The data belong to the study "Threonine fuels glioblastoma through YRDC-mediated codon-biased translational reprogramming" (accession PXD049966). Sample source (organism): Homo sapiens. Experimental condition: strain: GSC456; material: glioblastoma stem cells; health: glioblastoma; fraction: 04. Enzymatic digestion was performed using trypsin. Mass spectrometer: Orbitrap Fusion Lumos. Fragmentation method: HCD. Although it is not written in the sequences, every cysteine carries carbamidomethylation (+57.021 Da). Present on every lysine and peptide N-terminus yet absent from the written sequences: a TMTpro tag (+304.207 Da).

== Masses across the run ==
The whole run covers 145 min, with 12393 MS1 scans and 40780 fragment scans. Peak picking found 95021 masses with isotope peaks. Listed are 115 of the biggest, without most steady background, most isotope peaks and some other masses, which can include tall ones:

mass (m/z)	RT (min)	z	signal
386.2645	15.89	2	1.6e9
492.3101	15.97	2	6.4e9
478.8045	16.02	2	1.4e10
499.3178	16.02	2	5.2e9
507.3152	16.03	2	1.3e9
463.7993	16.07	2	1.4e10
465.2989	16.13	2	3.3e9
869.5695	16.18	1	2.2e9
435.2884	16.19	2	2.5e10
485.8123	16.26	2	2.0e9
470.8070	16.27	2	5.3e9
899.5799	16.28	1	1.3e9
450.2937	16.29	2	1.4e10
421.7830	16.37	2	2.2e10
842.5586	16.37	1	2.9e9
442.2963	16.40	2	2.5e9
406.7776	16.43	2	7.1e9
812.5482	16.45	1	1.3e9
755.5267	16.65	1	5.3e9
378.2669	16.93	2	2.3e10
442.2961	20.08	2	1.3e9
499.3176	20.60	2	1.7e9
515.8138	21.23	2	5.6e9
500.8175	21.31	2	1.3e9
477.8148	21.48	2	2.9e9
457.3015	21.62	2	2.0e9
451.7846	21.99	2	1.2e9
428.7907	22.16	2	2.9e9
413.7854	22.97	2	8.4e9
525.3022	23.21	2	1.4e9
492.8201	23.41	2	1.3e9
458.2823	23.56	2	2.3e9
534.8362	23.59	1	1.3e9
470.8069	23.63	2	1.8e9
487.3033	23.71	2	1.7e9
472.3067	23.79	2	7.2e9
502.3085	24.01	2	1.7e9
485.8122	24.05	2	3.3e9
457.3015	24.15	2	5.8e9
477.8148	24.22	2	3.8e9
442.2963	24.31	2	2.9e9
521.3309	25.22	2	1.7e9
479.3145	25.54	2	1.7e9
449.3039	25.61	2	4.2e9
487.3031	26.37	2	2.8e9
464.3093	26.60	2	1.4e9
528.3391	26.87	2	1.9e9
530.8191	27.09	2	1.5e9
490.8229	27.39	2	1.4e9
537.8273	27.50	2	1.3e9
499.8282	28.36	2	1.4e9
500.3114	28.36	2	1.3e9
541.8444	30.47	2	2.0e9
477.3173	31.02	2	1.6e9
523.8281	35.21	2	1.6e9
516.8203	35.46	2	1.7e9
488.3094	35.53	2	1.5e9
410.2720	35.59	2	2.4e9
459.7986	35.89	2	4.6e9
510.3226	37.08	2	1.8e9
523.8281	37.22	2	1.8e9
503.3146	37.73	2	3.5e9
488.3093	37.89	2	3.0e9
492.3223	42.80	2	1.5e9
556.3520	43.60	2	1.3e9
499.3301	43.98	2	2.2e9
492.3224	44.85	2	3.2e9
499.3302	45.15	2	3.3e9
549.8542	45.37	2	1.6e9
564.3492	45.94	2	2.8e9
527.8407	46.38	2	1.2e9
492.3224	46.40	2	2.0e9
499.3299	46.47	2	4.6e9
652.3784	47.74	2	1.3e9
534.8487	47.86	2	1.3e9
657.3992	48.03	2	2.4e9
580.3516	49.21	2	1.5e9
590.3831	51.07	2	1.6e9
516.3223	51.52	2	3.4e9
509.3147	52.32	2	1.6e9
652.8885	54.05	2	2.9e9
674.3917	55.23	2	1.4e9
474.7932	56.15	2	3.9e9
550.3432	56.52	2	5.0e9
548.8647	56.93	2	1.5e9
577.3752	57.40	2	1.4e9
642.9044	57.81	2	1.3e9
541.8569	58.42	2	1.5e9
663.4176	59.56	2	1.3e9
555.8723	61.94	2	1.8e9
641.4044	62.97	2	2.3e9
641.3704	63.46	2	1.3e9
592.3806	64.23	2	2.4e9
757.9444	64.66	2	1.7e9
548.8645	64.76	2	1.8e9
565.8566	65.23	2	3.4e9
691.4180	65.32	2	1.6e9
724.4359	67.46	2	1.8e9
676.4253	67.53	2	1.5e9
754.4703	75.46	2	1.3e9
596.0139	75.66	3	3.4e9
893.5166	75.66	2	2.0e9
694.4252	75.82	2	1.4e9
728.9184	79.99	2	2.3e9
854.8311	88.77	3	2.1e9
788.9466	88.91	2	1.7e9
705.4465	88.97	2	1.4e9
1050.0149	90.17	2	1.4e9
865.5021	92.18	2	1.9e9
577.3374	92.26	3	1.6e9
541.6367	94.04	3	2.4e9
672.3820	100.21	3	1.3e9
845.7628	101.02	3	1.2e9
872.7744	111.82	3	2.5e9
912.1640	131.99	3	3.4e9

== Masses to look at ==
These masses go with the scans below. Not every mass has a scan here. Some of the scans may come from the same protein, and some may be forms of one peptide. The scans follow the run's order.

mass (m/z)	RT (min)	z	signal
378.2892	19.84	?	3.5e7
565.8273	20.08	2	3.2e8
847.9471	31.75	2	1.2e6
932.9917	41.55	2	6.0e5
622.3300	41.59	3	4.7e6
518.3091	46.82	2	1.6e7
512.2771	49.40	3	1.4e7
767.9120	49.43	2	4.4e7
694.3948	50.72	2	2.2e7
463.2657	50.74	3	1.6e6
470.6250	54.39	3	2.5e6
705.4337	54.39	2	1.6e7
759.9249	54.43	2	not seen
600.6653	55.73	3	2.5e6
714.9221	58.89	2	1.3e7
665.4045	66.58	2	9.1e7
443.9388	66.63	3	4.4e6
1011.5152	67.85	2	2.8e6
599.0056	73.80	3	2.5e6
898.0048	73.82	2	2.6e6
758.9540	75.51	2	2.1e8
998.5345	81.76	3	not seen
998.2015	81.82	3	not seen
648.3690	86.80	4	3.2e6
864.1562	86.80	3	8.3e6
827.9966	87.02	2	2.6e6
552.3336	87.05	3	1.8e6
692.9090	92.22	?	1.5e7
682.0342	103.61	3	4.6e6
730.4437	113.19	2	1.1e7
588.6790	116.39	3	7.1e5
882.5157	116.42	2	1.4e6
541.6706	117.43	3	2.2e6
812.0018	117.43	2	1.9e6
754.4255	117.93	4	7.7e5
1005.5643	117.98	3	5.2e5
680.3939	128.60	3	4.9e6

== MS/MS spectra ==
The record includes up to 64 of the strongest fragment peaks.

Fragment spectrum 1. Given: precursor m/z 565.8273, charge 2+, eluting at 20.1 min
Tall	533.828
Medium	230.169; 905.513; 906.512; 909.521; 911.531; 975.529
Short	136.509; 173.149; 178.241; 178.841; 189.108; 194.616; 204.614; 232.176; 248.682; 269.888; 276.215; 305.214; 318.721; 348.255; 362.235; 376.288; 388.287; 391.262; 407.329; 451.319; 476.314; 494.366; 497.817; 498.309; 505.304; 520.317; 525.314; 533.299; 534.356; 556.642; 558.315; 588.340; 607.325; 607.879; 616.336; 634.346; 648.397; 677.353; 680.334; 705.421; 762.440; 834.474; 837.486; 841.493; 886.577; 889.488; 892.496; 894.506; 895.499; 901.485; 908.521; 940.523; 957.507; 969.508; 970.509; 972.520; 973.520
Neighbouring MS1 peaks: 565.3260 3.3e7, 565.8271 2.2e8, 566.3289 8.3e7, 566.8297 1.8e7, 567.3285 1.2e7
Peak identities: no ion series assigned
Sequence: none found

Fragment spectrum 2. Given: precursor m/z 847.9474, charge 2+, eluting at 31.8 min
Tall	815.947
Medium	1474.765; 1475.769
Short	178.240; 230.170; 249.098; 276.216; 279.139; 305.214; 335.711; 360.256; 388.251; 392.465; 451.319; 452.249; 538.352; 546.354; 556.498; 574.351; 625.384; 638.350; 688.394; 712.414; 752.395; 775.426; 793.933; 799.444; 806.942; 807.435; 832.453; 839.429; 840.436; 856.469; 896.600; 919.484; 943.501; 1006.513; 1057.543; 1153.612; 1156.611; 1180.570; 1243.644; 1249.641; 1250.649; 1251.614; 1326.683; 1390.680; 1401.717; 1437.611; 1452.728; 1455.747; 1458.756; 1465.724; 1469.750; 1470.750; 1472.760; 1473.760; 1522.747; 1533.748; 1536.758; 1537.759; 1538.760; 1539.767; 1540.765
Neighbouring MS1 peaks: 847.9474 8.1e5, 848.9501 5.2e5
Peak identities:
815.95 precursor-64(2+)
943.50 y7
856.47 y6
1057.54 y8
1243.64 y10
625.38 y3
712.41 y4
1156.61 y9
451.32 y1
839.43 b5
538.35 y2
452.25 b1
305.21 tag ion
688.39 b4-64
638.35 b3
799.44 y5
574.35 b3-64
752.40 b4
1180.57 b10-64
1006.51 b8-64
775.43 b5-64
919.48 b7-64
832.45 b6-64
Sequence: M[Oxidation]SVNSGSSSSK
Estimated confidence: 0.99

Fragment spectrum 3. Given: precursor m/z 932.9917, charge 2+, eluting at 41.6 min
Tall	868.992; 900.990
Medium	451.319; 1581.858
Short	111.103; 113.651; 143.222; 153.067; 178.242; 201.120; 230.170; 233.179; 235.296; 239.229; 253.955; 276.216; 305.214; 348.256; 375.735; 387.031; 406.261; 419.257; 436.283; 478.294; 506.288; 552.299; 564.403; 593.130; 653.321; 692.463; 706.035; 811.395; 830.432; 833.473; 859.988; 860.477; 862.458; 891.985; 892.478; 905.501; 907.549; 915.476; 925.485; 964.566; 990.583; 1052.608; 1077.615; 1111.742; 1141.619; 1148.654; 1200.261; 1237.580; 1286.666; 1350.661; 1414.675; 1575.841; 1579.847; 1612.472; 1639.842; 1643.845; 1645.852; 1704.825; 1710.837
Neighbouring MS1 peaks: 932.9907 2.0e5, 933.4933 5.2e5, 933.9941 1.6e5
Peak identities:
900.99 precursor-64(2+)
451.32 y1
419.26 b1
564.40 y2
907.55 y5
1237.58 b9-64
1350.66 b10-64
305.21 tag ion
653.32 b3
478.29 a2
1077.62 y7-64
506.29 b2
692.46 y3
990.58 y6-64
1414.68 b10
1141.62 y7
1148.65 y8-64
811.40 b5
Sequence: NSM[Oxidation]ASM[Oxidation]SQQLK
Estimated confidence: 0.99

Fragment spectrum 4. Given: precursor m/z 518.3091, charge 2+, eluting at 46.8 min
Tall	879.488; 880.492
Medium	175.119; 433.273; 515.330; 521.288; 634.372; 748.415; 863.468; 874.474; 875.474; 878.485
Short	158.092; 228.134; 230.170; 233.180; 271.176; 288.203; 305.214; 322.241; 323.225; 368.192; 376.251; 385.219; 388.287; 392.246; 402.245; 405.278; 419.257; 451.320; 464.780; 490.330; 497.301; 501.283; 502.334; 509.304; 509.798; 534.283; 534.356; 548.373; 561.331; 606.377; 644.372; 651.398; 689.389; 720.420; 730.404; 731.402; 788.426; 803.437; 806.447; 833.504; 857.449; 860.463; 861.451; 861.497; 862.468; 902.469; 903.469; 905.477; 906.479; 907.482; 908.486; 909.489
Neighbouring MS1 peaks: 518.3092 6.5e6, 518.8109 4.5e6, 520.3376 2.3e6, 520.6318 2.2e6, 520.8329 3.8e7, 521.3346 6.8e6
Peak identities:
748.42 b5
175.12 y1
861.50 b6
271.18 y2-17
509.30 precursor-18(2+)
305.21 tag ion
419.26 b2
158.09 y1-17
288.20 y2
720.42 a5
534.28 b3
502.33 y4
509.80 precursor-17(2+)
833.50 a6
730.40 b5-18
Sequence: GGDITLR
Estimated confidence: 0.80

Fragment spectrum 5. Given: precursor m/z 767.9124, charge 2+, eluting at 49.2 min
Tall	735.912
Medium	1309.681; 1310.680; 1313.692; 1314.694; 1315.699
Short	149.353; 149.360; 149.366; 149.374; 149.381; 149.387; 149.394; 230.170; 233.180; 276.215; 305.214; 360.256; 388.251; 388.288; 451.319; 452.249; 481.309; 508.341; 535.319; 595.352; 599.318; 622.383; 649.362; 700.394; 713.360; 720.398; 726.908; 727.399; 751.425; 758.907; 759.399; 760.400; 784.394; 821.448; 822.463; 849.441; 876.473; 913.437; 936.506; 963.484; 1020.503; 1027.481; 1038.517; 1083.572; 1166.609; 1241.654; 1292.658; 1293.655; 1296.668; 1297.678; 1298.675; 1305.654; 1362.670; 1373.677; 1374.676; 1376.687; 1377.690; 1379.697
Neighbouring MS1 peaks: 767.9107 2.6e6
Peak identities:
735.91 precursor-64(2+)
622.38 y3
1083.57 y7
508.34 y2
849.44 b5-64
305.21 tag ion
751.43 y4
963.48 b6-64
649.36 b3-64
452.25 b1
822.46 y5
936.51 y6
720.40 b4-64
451.32 y1
1027.48 b6
913.44 b5
713.36 b3
758.91 precursor-18(2+)
1020.50 b7-64
535.32 b2-64
599.32 b2
759.40 precursor-17(2+)
784.39 b4
Sequence: M[Oxidation]FNAENGK
Estimated confidence: 0.99

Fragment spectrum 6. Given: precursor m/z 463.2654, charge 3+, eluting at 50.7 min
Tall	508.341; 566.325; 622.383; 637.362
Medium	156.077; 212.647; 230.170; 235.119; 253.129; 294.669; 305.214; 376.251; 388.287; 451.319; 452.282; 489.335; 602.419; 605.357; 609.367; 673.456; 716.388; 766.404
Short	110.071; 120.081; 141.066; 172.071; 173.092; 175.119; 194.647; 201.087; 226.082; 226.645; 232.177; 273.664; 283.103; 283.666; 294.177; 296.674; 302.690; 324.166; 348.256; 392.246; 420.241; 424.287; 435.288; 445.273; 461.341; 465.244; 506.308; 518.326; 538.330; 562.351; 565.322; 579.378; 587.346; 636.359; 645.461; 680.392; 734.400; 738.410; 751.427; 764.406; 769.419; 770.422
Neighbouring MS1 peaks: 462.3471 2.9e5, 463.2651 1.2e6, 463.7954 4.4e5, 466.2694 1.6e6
Against scan 5, this peptide measures about 147.04 Da lighter. The peaks in common include that scan's y1, y2, y3 and y4. Moved by the same mass: that scan's b2 to 452.28 (b1 here), b3 to 566.33 (b2 here), b4 to 637.36 (b3 here), b5 to 766.40 (b4 here).
Peak identities:
566.33 b2
637.36 b3
508.34 y2
622.38 y3
452.28 b1
305.21 tag ion
451.32 y1
766.40 b4
605.36 y3-17
609.37 a3
734.40 y4-17
120.08 immonium F
424.29 a1
538.33 a2
751.43 y4
738.41 a4
201.09 int. AE
172.07 int. NG
173.09 int. AE-28
Sequence: FNAENGK
Estimated confidence: 0.99

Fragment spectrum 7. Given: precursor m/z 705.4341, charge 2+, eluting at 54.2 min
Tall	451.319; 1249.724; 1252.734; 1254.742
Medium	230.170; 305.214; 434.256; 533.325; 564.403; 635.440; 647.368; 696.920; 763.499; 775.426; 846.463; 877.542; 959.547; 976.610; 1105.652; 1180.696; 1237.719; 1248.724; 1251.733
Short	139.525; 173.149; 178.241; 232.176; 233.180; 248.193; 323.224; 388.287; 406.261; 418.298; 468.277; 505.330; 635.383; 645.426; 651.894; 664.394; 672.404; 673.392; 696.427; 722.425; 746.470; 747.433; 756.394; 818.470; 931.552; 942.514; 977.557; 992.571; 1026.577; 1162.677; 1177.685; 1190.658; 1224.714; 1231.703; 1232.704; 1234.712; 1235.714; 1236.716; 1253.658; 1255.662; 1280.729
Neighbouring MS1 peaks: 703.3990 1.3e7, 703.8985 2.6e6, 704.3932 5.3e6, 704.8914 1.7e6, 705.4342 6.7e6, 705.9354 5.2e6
Peak identities:
451.32 y1
959.55 b6
434.26 b1
846.46 b5
775.43 b4
564.40 y2
635.44 y3
696.92 precursor-17(2+)
976.61 y6
647.37 b3
533.33 b2
877.54 y5
305.21 tag ion
763.50 y4
406.26 a1
696.43 precursor-18(2+)
505.33 a2
931.55 a6
747.43 a4
818.47 a5
746.47 y4-17
942.51 b6-17
Sequence: EVNQALK
Estimated confidence: 0.99

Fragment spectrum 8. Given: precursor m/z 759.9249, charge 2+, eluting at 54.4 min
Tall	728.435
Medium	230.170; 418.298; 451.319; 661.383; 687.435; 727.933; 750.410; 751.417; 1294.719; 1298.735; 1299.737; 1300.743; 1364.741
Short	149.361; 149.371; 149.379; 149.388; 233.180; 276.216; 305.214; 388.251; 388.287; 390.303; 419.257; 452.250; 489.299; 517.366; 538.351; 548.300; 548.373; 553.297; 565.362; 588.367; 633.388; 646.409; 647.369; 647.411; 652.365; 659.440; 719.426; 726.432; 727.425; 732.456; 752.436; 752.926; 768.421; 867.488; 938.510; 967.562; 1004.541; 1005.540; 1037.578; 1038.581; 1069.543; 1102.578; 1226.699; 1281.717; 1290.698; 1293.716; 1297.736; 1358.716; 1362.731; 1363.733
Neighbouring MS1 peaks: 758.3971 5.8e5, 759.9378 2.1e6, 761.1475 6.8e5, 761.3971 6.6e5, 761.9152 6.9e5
Peak identities: no ion series assigned
Sequence: no reliable match

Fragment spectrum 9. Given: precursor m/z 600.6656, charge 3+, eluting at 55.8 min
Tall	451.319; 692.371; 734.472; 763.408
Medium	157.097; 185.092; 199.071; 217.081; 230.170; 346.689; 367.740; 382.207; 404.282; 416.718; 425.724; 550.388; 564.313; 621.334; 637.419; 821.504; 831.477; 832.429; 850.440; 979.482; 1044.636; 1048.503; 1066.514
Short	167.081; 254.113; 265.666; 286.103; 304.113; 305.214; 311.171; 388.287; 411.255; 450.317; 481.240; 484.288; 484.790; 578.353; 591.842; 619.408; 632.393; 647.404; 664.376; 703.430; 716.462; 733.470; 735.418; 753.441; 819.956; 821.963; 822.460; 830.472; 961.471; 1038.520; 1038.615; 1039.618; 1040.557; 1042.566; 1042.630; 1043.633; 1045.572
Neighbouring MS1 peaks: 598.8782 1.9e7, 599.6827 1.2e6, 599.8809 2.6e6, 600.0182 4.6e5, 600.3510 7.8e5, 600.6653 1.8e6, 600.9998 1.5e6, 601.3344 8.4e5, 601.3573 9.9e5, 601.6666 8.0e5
Peak identities:
451.32 y1
734.47 y4
692.37 b4
763.41 b5
637.42 y3
367.74 y4(2+)
621.33 b3
550.39 y2
1066.51 b8
979.48 b7
850.44 b6
404.28 b1
821.50 y5
832.43 b6-18
185.09 int. SP
199.07 int. SE-18
217.08 int. SE
1048.50 b8-18
157.10 int. SP-28
564.31 b2
411.26 y5(2+)
961.47 b7-18
664.38 a4
305.21 tag ion
304.11 int. SES
286.10 int. SES-18
167.08 int. SP-18
619.41 y3-18
716.46 y4-18
1038.52 a8
735.42 a5
Sequence: VCGAASESPSVK
Estimated confidence: 0.99

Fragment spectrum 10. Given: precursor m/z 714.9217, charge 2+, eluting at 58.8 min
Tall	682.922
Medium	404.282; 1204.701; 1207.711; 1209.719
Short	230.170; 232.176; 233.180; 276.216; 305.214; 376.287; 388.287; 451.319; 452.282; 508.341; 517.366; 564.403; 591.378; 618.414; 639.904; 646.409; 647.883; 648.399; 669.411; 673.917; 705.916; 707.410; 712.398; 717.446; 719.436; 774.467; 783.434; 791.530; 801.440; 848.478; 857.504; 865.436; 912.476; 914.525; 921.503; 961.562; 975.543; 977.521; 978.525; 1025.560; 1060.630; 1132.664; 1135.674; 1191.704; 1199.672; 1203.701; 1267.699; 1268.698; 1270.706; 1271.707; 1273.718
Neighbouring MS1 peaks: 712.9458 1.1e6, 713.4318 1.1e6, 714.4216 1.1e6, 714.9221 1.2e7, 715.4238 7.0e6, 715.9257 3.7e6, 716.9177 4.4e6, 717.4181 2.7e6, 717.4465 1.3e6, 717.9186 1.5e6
Peak identities:
682.92 precursor-64(2+)
404.28 b1
961.56 y7-64
646.41 b3
376.29 a1
451.32 y1
517.37 b2
648.40 y4-64
719.44 y5-64
305.21 tag ion
508.34 y2
717.45 b4
848.48 y6-64
1025.56 y7
774.47 b5
783.43 y5
914.53 b7-64
712.40 y4
857.50 b6-64
591.38 y3-64
978.53 b7
912.48 y6
618.41 a3
705.92 precursor-18(2+)
921.50 b6
Sequence: VLEAGM[Oxidation]GK
Estimated confidence: 0.98

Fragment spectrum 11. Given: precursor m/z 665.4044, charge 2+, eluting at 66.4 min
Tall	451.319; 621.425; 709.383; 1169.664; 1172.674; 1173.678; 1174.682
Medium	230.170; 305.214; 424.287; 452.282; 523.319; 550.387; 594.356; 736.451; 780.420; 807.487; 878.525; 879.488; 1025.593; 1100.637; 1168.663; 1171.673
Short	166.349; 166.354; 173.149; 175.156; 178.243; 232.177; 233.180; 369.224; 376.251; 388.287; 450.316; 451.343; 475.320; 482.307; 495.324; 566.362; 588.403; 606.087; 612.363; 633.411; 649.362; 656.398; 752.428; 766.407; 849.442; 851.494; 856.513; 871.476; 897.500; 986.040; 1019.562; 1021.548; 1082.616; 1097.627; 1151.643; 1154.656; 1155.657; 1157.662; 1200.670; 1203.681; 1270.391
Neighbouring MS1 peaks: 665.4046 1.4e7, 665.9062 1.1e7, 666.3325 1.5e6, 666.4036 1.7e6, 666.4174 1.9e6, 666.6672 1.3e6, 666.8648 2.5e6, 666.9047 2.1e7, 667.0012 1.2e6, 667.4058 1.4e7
Peak identities:
709.38 b4
451.32 y1
621.43 y3
879.49 b6
452.28 b1
780.42 b5
878.53 y6
523.32 b2
807.49 y5
305.21 tag ion
736.45 y4
550.39 y2
594.36 b3
424.29 a1
656.40 precursor-18(2+)
851.49 a6
566.36 a3
495.32 a2
752.43 a5
Sequence: FAADAVK
Estimated confidence: 0.99

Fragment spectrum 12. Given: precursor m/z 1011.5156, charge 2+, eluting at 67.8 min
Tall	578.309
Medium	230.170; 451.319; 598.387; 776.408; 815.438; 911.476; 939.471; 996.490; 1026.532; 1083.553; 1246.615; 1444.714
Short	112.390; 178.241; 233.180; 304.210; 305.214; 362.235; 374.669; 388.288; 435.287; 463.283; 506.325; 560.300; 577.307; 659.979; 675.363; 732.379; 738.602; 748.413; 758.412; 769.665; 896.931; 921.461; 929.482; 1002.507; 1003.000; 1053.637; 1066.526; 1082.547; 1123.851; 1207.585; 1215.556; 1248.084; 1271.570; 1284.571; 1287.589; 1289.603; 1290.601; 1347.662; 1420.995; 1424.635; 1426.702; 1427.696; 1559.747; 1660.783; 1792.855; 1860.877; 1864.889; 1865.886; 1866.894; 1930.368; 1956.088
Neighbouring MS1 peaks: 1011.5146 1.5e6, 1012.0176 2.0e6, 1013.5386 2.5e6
Peak identities:
578.31 b3
1444.71 y10
1083.55 y7
1026.53 y6
451.32 y1
815.44 y4
598.39 y2
1246.62 y8
939.47 b6
996.49 b7
776.41 b5
911.48 a6
463.28 b2
758.41 y3
305.21 tag ion
1003.00 precursor-17(2+)
362.24 b1
1207.59 b9
1427.70 y10-17
1424.64 b11
748.41 a5
560.30 b3-18
921.46 b6-18
929.48 y5
1002.51 precursor-18(2+)
675.36 b4
1426.70 y10-18
1066.53 y7-17
1559.75 y11
1660.78 y12
435.29 a2
1347.66 y9
Sequence: GTDPTYGPNGCFK
Estimated confidence: 0.99

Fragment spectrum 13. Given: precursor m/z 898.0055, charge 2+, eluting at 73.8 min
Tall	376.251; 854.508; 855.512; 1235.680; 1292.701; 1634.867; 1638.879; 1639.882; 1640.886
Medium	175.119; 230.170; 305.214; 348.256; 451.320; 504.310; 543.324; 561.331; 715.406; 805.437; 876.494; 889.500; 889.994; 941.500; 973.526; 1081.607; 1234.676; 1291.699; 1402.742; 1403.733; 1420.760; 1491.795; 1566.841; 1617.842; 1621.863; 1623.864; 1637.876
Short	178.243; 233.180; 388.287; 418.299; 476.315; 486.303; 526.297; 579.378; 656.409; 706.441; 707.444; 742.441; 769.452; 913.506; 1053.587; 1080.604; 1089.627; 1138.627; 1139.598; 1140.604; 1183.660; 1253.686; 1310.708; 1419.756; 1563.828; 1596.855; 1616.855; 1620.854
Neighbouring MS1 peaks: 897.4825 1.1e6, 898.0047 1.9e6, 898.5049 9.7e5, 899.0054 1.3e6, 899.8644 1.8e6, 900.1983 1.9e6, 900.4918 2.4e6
Peak identities:
855.51 y8 isotope
376.25 b1
854.51 y8
504.31 b2
561.33 b3
1291.70 y13
305.21 tag ion
941.50 b7
543.32 y5
1234.68 y12
348.26 a1
175.12 y1
715.41 b5
1402.74 y14-17
1419.76 y14
476.32 a2
1080.60 y10
486.30 y4
526.30 y5-17
1140.60 b9 isotope
913.51 a7
656.41 y6
1139.60 b9
Sequence: AQGPGPEPTLGPLTR
Estimated confidence: 0.99

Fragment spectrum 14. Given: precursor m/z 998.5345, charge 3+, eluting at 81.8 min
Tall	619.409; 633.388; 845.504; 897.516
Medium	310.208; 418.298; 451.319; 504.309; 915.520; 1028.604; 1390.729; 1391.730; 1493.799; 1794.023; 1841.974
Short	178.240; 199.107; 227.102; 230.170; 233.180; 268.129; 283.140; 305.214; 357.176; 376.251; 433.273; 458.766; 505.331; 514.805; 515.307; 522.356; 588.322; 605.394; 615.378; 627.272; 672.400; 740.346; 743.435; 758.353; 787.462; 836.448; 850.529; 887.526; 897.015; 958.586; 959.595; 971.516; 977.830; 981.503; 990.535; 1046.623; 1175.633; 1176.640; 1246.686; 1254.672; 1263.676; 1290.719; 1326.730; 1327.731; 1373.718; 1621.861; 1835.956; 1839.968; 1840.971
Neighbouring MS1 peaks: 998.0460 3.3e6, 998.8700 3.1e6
Peak identities:
897.52 b6-18
845.50 y5
619.41 y3
633.39 b3
451.32 y1
1391.73 b10 isotope
915.52 b6
418.30 b1
310.21 y3(2+)
1028.60 b7
1390.73 b10
227.10 int. PE
615.38 b3-18
505.33 b2
522.36 y2
1176.64 b8 isotope
305.21 tag ion
605.39 a3
515.31 y7-17(2+) isotope
787.46 b5
283.14 int. QPG
514.81 y7-17(2+)
1175.63 b8
199.11 int. PE-28
887.53 a6
1327.73 b10-64 isotope
959.60 y6 isotope
1246.69 y9
958.59 y6
357.18 int. PSTA
1326.73 b10-64
Sequence: LSQPGQLM[Oxidation]SQPSTASNSLPEPAK with an M+1 precursor
Estimated confidence: 0.98

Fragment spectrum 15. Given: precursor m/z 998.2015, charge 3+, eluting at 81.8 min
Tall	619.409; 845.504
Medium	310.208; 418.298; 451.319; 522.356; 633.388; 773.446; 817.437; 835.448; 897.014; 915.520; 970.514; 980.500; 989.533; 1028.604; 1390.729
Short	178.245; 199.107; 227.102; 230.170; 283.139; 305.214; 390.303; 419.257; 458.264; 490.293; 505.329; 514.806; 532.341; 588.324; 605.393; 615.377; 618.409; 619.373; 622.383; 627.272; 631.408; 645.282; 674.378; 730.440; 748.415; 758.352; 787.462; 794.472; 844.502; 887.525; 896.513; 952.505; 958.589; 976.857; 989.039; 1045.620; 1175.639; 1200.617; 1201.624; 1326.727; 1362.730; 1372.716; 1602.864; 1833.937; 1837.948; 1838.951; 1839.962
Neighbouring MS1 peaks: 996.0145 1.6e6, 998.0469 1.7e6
Peak identities:
845.50 y5
619.41 y3
633.39 b3
1390.73 b10
451.32 y1
915.52 b6
418.30 b1
1028.60 b7
310.21 y3(2+)
522.36 y2
1175.64 b8
1372.72 b10-18
615.38 b3-18
305.21 tag ion
505.33 b2
1045.62 y7
958.59 y6
1326.73 b10-64
227.10 int. PE
730.44 b4
199.11 int. PE-28
787.46 b5
1362.73 a10
283.14 int. QPG
605.39 a3
390.30 a1
1833.94 b15
887.53 a6
1602.86 y13
Sequence: LSQPGQLM[Oxidation]SQPSTASNSLPEPAK
Estimated confidence: 0.99

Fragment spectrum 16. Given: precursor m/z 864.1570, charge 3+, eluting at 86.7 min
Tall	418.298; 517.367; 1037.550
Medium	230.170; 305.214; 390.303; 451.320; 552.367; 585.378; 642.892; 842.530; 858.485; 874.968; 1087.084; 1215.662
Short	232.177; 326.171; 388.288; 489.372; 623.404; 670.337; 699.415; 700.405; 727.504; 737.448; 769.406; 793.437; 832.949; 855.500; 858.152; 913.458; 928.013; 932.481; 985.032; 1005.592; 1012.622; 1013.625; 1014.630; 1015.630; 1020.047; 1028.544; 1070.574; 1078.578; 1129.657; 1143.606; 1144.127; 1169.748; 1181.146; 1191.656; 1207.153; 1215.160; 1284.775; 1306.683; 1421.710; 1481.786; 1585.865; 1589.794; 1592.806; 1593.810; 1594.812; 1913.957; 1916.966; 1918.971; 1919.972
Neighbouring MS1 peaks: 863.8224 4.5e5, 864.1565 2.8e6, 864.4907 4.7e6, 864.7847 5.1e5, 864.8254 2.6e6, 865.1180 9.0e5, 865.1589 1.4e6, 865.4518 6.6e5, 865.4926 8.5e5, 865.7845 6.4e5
Peak identities:
517.37 b2
418.30 b1
1037.55 y13(2+)
842.53 b5
874.97 y10(2+)
585.38 y5(2+)
451.32 y1
305.21 tag ion
390.30 a1
642.89 y6(2+)
552.37 y2
858.49 precursor-17(3+)
1087.08 y14(2+)
623.40 y3
737.45 y4
489.37 a2
1421.71 b10
793.44 y9(2+)
700.41 y7(2+)
932.48 y11(2+)
1306.68 b9
727.50 b4
1169.75 y5
858.15 precursor-18(3+)
326.17 int. PLD
1028.54 y13-18(2+)
1020.05 b13(2+)
1284.78 y6
1005.59 b6
1585.87 y9
1191.66 b8
1078.58 y14-17(2+)
1070.57 b14(2+)
Sequence: LVPLDYGEDDKNATK
Estimated confidence: 0.99
Probably co-isolated: SEYTQPTPIQCQGVPVALSGR, 3+, precursor 864.79. Ions: y7 699.42, y9 855.50, b5 913.46, y14 1481.79

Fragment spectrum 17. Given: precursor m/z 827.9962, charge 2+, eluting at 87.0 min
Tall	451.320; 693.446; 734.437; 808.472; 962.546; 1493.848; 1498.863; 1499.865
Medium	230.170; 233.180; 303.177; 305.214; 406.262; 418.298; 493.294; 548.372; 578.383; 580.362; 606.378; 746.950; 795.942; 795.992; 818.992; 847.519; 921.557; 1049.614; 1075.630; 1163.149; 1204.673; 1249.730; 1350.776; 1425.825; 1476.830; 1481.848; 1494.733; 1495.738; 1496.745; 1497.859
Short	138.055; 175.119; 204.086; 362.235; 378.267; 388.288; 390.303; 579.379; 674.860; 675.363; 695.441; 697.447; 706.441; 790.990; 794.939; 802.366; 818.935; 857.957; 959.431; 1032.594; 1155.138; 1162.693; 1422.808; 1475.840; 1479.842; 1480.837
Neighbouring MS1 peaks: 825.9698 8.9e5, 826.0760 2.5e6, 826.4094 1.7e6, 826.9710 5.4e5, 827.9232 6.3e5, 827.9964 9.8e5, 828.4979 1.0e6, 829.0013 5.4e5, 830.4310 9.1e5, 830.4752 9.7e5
Peak identities:
451.32 y1
962.55 b6
734.44 b4
693.45 y3
808.47 y4
1204.67 b8
606.38 b3
305.21 tag ion
406.26 b1
847.52 b5
818.99 precursor-18(2+)
1049.61 y6
921.56 y5
493.29 b2
1249.73 y8
580.36 y2
1075.63 b7
578.38 a3
1162.69 y7
706.44 a4
378.27 a1
1032.59 y6-17
Sequence: TSIQIDLEK
Estimated confidence: 0.99

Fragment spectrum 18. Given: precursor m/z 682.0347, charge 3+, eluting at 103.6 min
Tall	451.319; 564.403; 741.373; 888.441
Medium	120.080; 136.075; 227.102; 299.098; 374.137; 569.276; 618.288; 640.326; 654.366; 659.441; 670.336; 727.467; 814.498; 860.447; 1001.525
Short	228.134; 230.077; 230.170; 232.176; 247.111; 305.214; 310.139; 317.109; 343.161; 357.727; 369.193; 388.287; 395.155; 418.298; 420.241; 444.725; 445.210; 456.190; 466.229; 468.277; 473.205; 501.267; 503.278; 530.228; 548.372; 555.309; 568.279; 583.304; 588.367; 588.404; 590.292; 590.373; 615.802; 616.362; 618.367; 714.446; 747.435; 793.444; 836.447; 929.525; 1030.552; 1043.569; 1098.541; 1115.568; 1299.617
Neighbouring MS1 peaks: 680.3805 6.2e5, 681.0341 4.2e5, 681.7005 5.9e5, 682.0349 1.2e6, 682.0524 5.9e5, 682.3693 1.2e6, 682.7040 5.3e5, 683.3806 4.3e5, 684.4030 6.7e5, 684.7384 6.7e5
Peak identities:
888.44 b5
451.32 y1
564.40 y2
741.37 b4
120.08 immonium F
1001.53 b6
670.34 b3
136.08 immonium Y
727.47 y3
814.50 y4
299.10 int. NDS-18
860.45 a5
1043.57 y6
929.53 y5
1098.54 b7-17
1299.62 b9-18
305.21 tag ion
230.08 int. ND
468.28 b1
228.13 int. LN
343.16 int. LND
1115.57 b7
317.11 int. NDS
555.31 b2
Sequence: YSDAFLNDSYLK
Estimated confidence: 0.99

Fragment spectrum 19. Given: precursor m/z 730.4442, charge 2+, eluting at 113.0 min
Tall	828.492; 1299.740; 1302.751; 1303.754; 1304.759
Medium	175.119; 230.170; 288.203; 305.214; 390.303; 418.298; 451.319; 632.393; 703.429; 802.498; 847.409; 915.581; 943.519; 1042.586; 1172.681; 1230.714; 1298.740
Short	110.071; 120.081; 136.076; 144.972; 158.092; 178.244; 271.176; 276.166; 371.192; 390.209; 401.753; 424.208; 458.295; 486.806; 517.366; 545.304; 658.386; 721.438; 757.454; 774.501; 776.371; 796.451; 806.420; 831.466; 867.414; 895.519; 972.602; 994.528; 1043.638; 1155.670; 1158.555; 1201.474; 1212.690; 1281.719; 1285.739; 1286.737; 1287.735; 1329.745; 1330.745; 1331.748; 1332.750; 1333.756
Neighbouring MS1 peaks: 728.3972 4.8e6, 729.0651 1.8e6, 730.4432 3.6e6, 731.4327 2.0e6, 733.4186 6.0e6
Peak identities:
828.49 y8
288.20 y2
1042.59 y10
632.39 b3
802.50 b5
418.30 b1
175.12 y1
1172.68 b9
703.43 b4
943.52 y9
305.21 tag ion
915.58 b6
390.30 a1
517.37 b2
721.44 precursor-18(2+)
972.60 b7
1043.64 b8
545.30 y5
158.09 y1-17
271.18 y2-17
658.39 y6
371.19 int. LGAE
757.45 y7
774.50 a5
Sequence: LVDAVLGAEIR
Estimated confidence: 0.99

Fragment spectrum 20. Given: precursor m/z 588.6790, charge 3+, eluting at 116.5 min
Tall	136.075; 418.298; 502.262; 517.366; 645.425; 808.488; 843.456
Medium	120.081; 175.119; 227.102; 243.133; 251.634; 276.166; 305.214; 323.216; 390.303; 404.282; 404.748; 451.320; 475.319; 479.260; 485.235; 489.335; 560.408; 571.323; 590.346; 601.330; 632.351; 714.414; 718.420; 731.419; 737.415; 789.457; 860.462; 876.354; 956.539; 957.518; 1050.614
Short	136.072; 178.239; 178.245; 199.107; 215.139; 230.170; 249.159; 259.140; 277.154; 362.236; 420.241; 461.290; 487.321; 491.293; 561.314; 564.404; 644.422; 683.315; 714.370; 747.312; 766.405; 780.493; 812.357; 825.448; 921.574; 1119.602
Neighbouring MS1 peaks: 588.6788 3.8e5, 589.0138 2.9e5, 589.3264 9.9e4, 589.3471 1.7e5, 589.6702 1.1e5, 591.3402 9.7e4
Peak identities:
645.43 b3
502.26 y4
843.46 y7
808.49 b4
517.37 b2
136.08 immonium Y
418.30 b1
714.41 y6
601.33 y5
1050.61 b6
276.17 y2
956.54 y8
485.24 y4-17
390.30 a1
243.13 int. LE
305.21 tag ion
251.63 y4(2+)
227.10 int. PE
175.12 y1
921.57 b5
780.49 a4
215.14 int. LE-28
1119.60 y9
249.16 int. YL-28
825.45 y7-18
199.11 int. PE-28
277.15 int. YL
259.14 y2-17
Sequence: LVQYLEIVPETR
Estimated confidence: 0.99

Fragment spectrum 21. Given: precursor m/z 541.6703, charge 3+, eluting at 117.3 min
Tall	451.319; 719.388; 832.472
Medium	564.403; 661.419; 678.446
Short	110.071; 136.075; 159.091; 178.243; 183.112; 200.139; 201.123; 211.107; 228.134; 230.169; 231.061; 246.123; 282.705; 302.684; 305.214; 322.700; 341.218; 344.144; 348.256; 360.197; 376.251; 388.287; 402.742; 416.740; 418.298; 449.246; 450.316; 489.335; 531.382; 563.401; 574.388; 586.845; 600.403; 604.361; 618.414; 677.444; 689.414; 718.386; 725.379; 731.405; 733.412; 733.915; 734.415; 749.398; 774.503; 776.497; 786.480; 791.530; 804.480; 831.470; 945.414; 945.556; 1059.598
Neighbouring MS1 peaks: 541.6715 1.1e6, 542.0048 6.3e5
Peak identities:
719.39 b4
451.32 y1
832.47 b5
678.45 y3
564.40 y2
661.42 y3-17
604.36 b3
945.56 b6
774.50 y4-17
228.13 int. LN
376.25 b1
489.34 b2
200.14 int. LN-28
804.48 a5
791.53 y4
1059.60 b7
305.21 tag ion
231.06 int. DD
344.14 int. LDD
341.22 int. ILN
282.71 y2(2+)
348.26 a1
Sequence: ALDDILNLK
Estimated confidence: 0.99

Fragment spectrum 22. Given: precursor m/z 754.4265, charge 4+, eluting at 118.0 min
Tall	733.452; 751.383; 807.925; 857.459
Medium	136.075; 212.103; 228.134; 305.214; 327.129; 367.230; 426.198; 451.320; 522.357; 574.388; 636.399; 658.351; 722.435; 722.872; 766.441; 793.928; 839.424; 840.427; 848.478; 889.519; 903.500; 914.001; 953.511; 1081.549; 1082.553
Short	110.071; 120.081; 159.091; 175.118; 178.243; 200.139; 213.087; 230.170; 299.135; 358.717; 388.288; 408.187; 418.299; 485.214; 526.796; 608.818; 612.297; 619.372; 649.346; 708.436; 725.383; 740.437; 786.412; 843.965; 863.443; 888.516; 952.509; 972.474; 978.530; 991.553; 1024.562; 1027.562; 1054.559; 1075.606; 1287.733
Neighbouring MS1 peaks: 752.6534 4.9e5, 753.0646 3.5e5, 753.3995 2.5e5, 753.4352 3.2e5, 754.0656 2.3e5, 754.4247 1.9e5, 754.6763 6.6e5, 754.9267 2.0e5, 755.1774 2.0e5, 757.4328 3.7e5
Peak identities:
857.46 b13(2+)
807.93 b12(2+)
733.45 y4
751.38 b11(2+)
451.32 y1
914.00 b14(2+)
367.23 y4(2+)
848.48 y5
522.36 y2
722.87 b10(2+)
636.40 y3
903.50 b5
327.13 int. DPN
136.08 immonium Y
658.35 b9(2+)
212.10 int. PN
766.44 b4
228.13 int. LN
305.21 tag ion
649.35 b9-18(2+)
608.82 b8(2+)
213.09 int. PD
358.72 y4-17(2+)
1075.61 y7
619.37 y3-17
1027.56 b16(2+)
200.14 int. LN-28
110.07 immonium H
Sequence: YALNHPDTVEGLVLINIDPNAK
Estimated confidence: 0.99

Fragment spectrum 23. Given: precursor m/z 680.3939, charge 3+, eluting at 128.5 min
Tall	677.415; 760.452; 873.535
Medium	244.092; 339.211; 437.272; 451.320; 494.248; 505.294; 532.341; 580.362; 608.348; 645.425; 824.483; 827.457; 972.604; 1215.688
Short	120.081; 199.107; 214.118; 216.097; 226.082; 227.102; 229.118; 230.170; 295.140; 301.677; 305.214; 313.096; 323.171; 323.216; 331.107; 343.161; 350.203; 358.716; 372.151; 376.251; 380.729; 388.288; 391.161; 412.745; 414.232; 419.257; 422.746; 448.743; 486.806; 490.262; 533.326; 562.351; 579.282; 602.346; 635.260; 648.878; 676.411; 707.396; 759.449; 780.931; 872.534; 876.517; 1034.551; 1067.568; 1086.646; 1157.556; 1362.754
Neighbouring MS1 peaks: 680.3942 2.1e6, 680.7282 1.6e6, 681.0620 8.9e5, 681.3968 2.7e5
Peak identities:
677.42 y3
760.45 b4
873.54 b5
451.32 y1
339.21 y3(2+)
972.60 b6
532.34 b2
580.36 y2
824.48 y4
244.09 int. NE
645.43 b3
1215.69 b8
120.08 immonium F
226.08 int. NE-18
419.26 b1
1086.65 b7
412.75 y4(2+)
229.12 int. LD
305.21 tag ion
1067.57 y6
391.16 int. NEF
214.12 int. VN
1362.75 b9
227.10 int. PE
343.16 int. VNE
199.11 int. PE-28
216.10 int. NE-28
562.35 y2-18
Sequence: NILDLVNEFPEK
Estimated confidence: 0.99

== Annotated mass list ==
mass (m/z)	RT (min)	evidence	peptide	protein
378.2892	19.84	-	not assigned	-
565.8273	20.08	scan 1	not assigned	-
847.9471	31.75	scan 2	M[Oxidation]SVNSGSSSSK	STAG1
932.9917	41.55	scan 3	NSM[Oxidation]ASM[Oxidation]SQQLK	IKBKB
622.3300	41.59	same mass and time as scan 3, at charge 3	NSM[Oxidation]ASM[Oxidation]SQQLK	IKBKB
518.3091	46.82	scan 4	GGDITLR (uncertain)	NDRG2, if the peptide is right
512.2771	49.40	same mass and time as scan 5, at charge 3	M[Oxidation]FNAENGK	TALDO1
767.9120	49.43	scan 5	M[Oxidation]FNAENGK	TALDO1
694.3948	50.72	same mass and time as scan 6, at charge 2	FNAENGK	TALDO1
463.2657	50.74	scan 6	FNAENGK	TALDO1
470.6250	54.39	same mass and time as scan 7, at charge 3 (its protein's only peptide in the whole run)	EVNQALK	RUFY1 (rests on one peptide)
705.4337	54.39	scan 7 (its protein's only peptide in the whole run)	EVNQALK	RUFY1 (rests on one peptide)
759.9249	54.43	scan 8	not assigned	-
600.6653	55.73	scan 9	VCGAASESPSVK	OXNAD1
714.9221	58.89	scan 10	VLEAGM[Oxidation]GK	HDAC6
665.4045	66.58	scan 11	FAADAVK	TALDO1
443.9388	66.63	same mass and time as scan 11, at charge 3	FAADAVK	TALDO1
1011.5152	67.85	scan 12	GTDPTYGPNGCFK	IKBKB
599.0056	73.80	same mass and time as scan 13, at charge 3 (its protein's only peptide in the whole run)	AQGPGPEPTLGPLTR	P4HTM (rests on one peptide)
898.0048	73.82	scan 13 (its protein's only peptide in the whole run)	AQGPGPEPTLGPLTR	P4HTM (rests on one peptide)
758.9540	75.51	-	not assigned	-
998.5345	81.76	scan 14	LSQPGQLM[Oxidation]SQPSTASNSLPEPAK with an M+1 precursor	IKBKB
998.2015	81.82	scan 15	LSQPGQLM[Oxidation]SQPSTASNSLPEPAK	IKBKB
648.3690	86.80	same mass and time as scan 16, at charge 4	LVPLDYGEDDKNATK	RBM25
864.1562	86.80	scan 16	LVPLDYGEDDKNATK	RBM25
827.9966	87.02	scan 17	TSIQIDLEK	IKBKB
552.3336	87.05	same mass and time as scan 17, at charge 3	TSIQIDLEK	IKBKB
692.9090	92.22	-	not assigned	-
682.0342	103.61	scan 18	YSDAFLNDSYLK	STAG1 (or a close relative)
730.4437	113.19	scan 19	LVDAVLGAEIR	HDAC6
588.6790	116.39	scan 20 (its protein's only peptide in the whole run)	LVQYLEIVPETR	FBXW8 (rests on one peptide)
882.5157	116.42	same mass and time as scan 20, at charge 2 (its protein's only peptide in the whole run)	LVQYLEIVPETR	FBXW8 (rests on one peptide)
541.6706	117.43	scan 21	ALDDILNLK	IKBKB
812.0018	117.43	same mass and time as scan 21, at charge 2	ALDDILNLK	IKBKB
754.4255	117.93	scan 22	YALNHPDTVEGLVLINIDPNAK	NDRG2
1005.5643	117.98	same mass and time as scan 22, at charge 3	YALNHPDTVEGLVLINIDPNAK	NDRG2
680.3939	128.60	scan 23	NILDLVNEFPEK	OXNAD1

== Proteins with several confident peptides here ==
- Scans 2 and 18: 2 peptides of Cohesin subunit SA-1 (STAG1, Q8WVM7). These scans cover residues 322-333 and 1061-1071 of its 1258 residues. 1 of the peptides could also come from a close relative.
- Scans 3, 12, 14, 15, 17 and 21: 5 peptides of Inhibitor of nuclear factor kappa-B kinase subunit beta (IKBKB, O14920). These scans cover residues 289-310, 470-480, 488-496 and 681-703 of its 756 residues.
- Scans 5, 6 and 11: 3 peptides of Transaldolase (TALDO1, P37837). These scans cover residues 315-321 and 330-337 of its 337 residues.
- Scans 9 and 23: 2 peptides of Oxidoreductase NAD-binding domain-containing protein 1 (OXNAD1, Q96HP4). These scans cover residues 68-79 and 227-238 of its 312 residues.
- Scans 10 and 19: 2 peptides of Protein deacetylase HDAC6 (HDAC6, Q9UBN7). These scans cover residues 194-204 and 874-881 of its 1215 residues.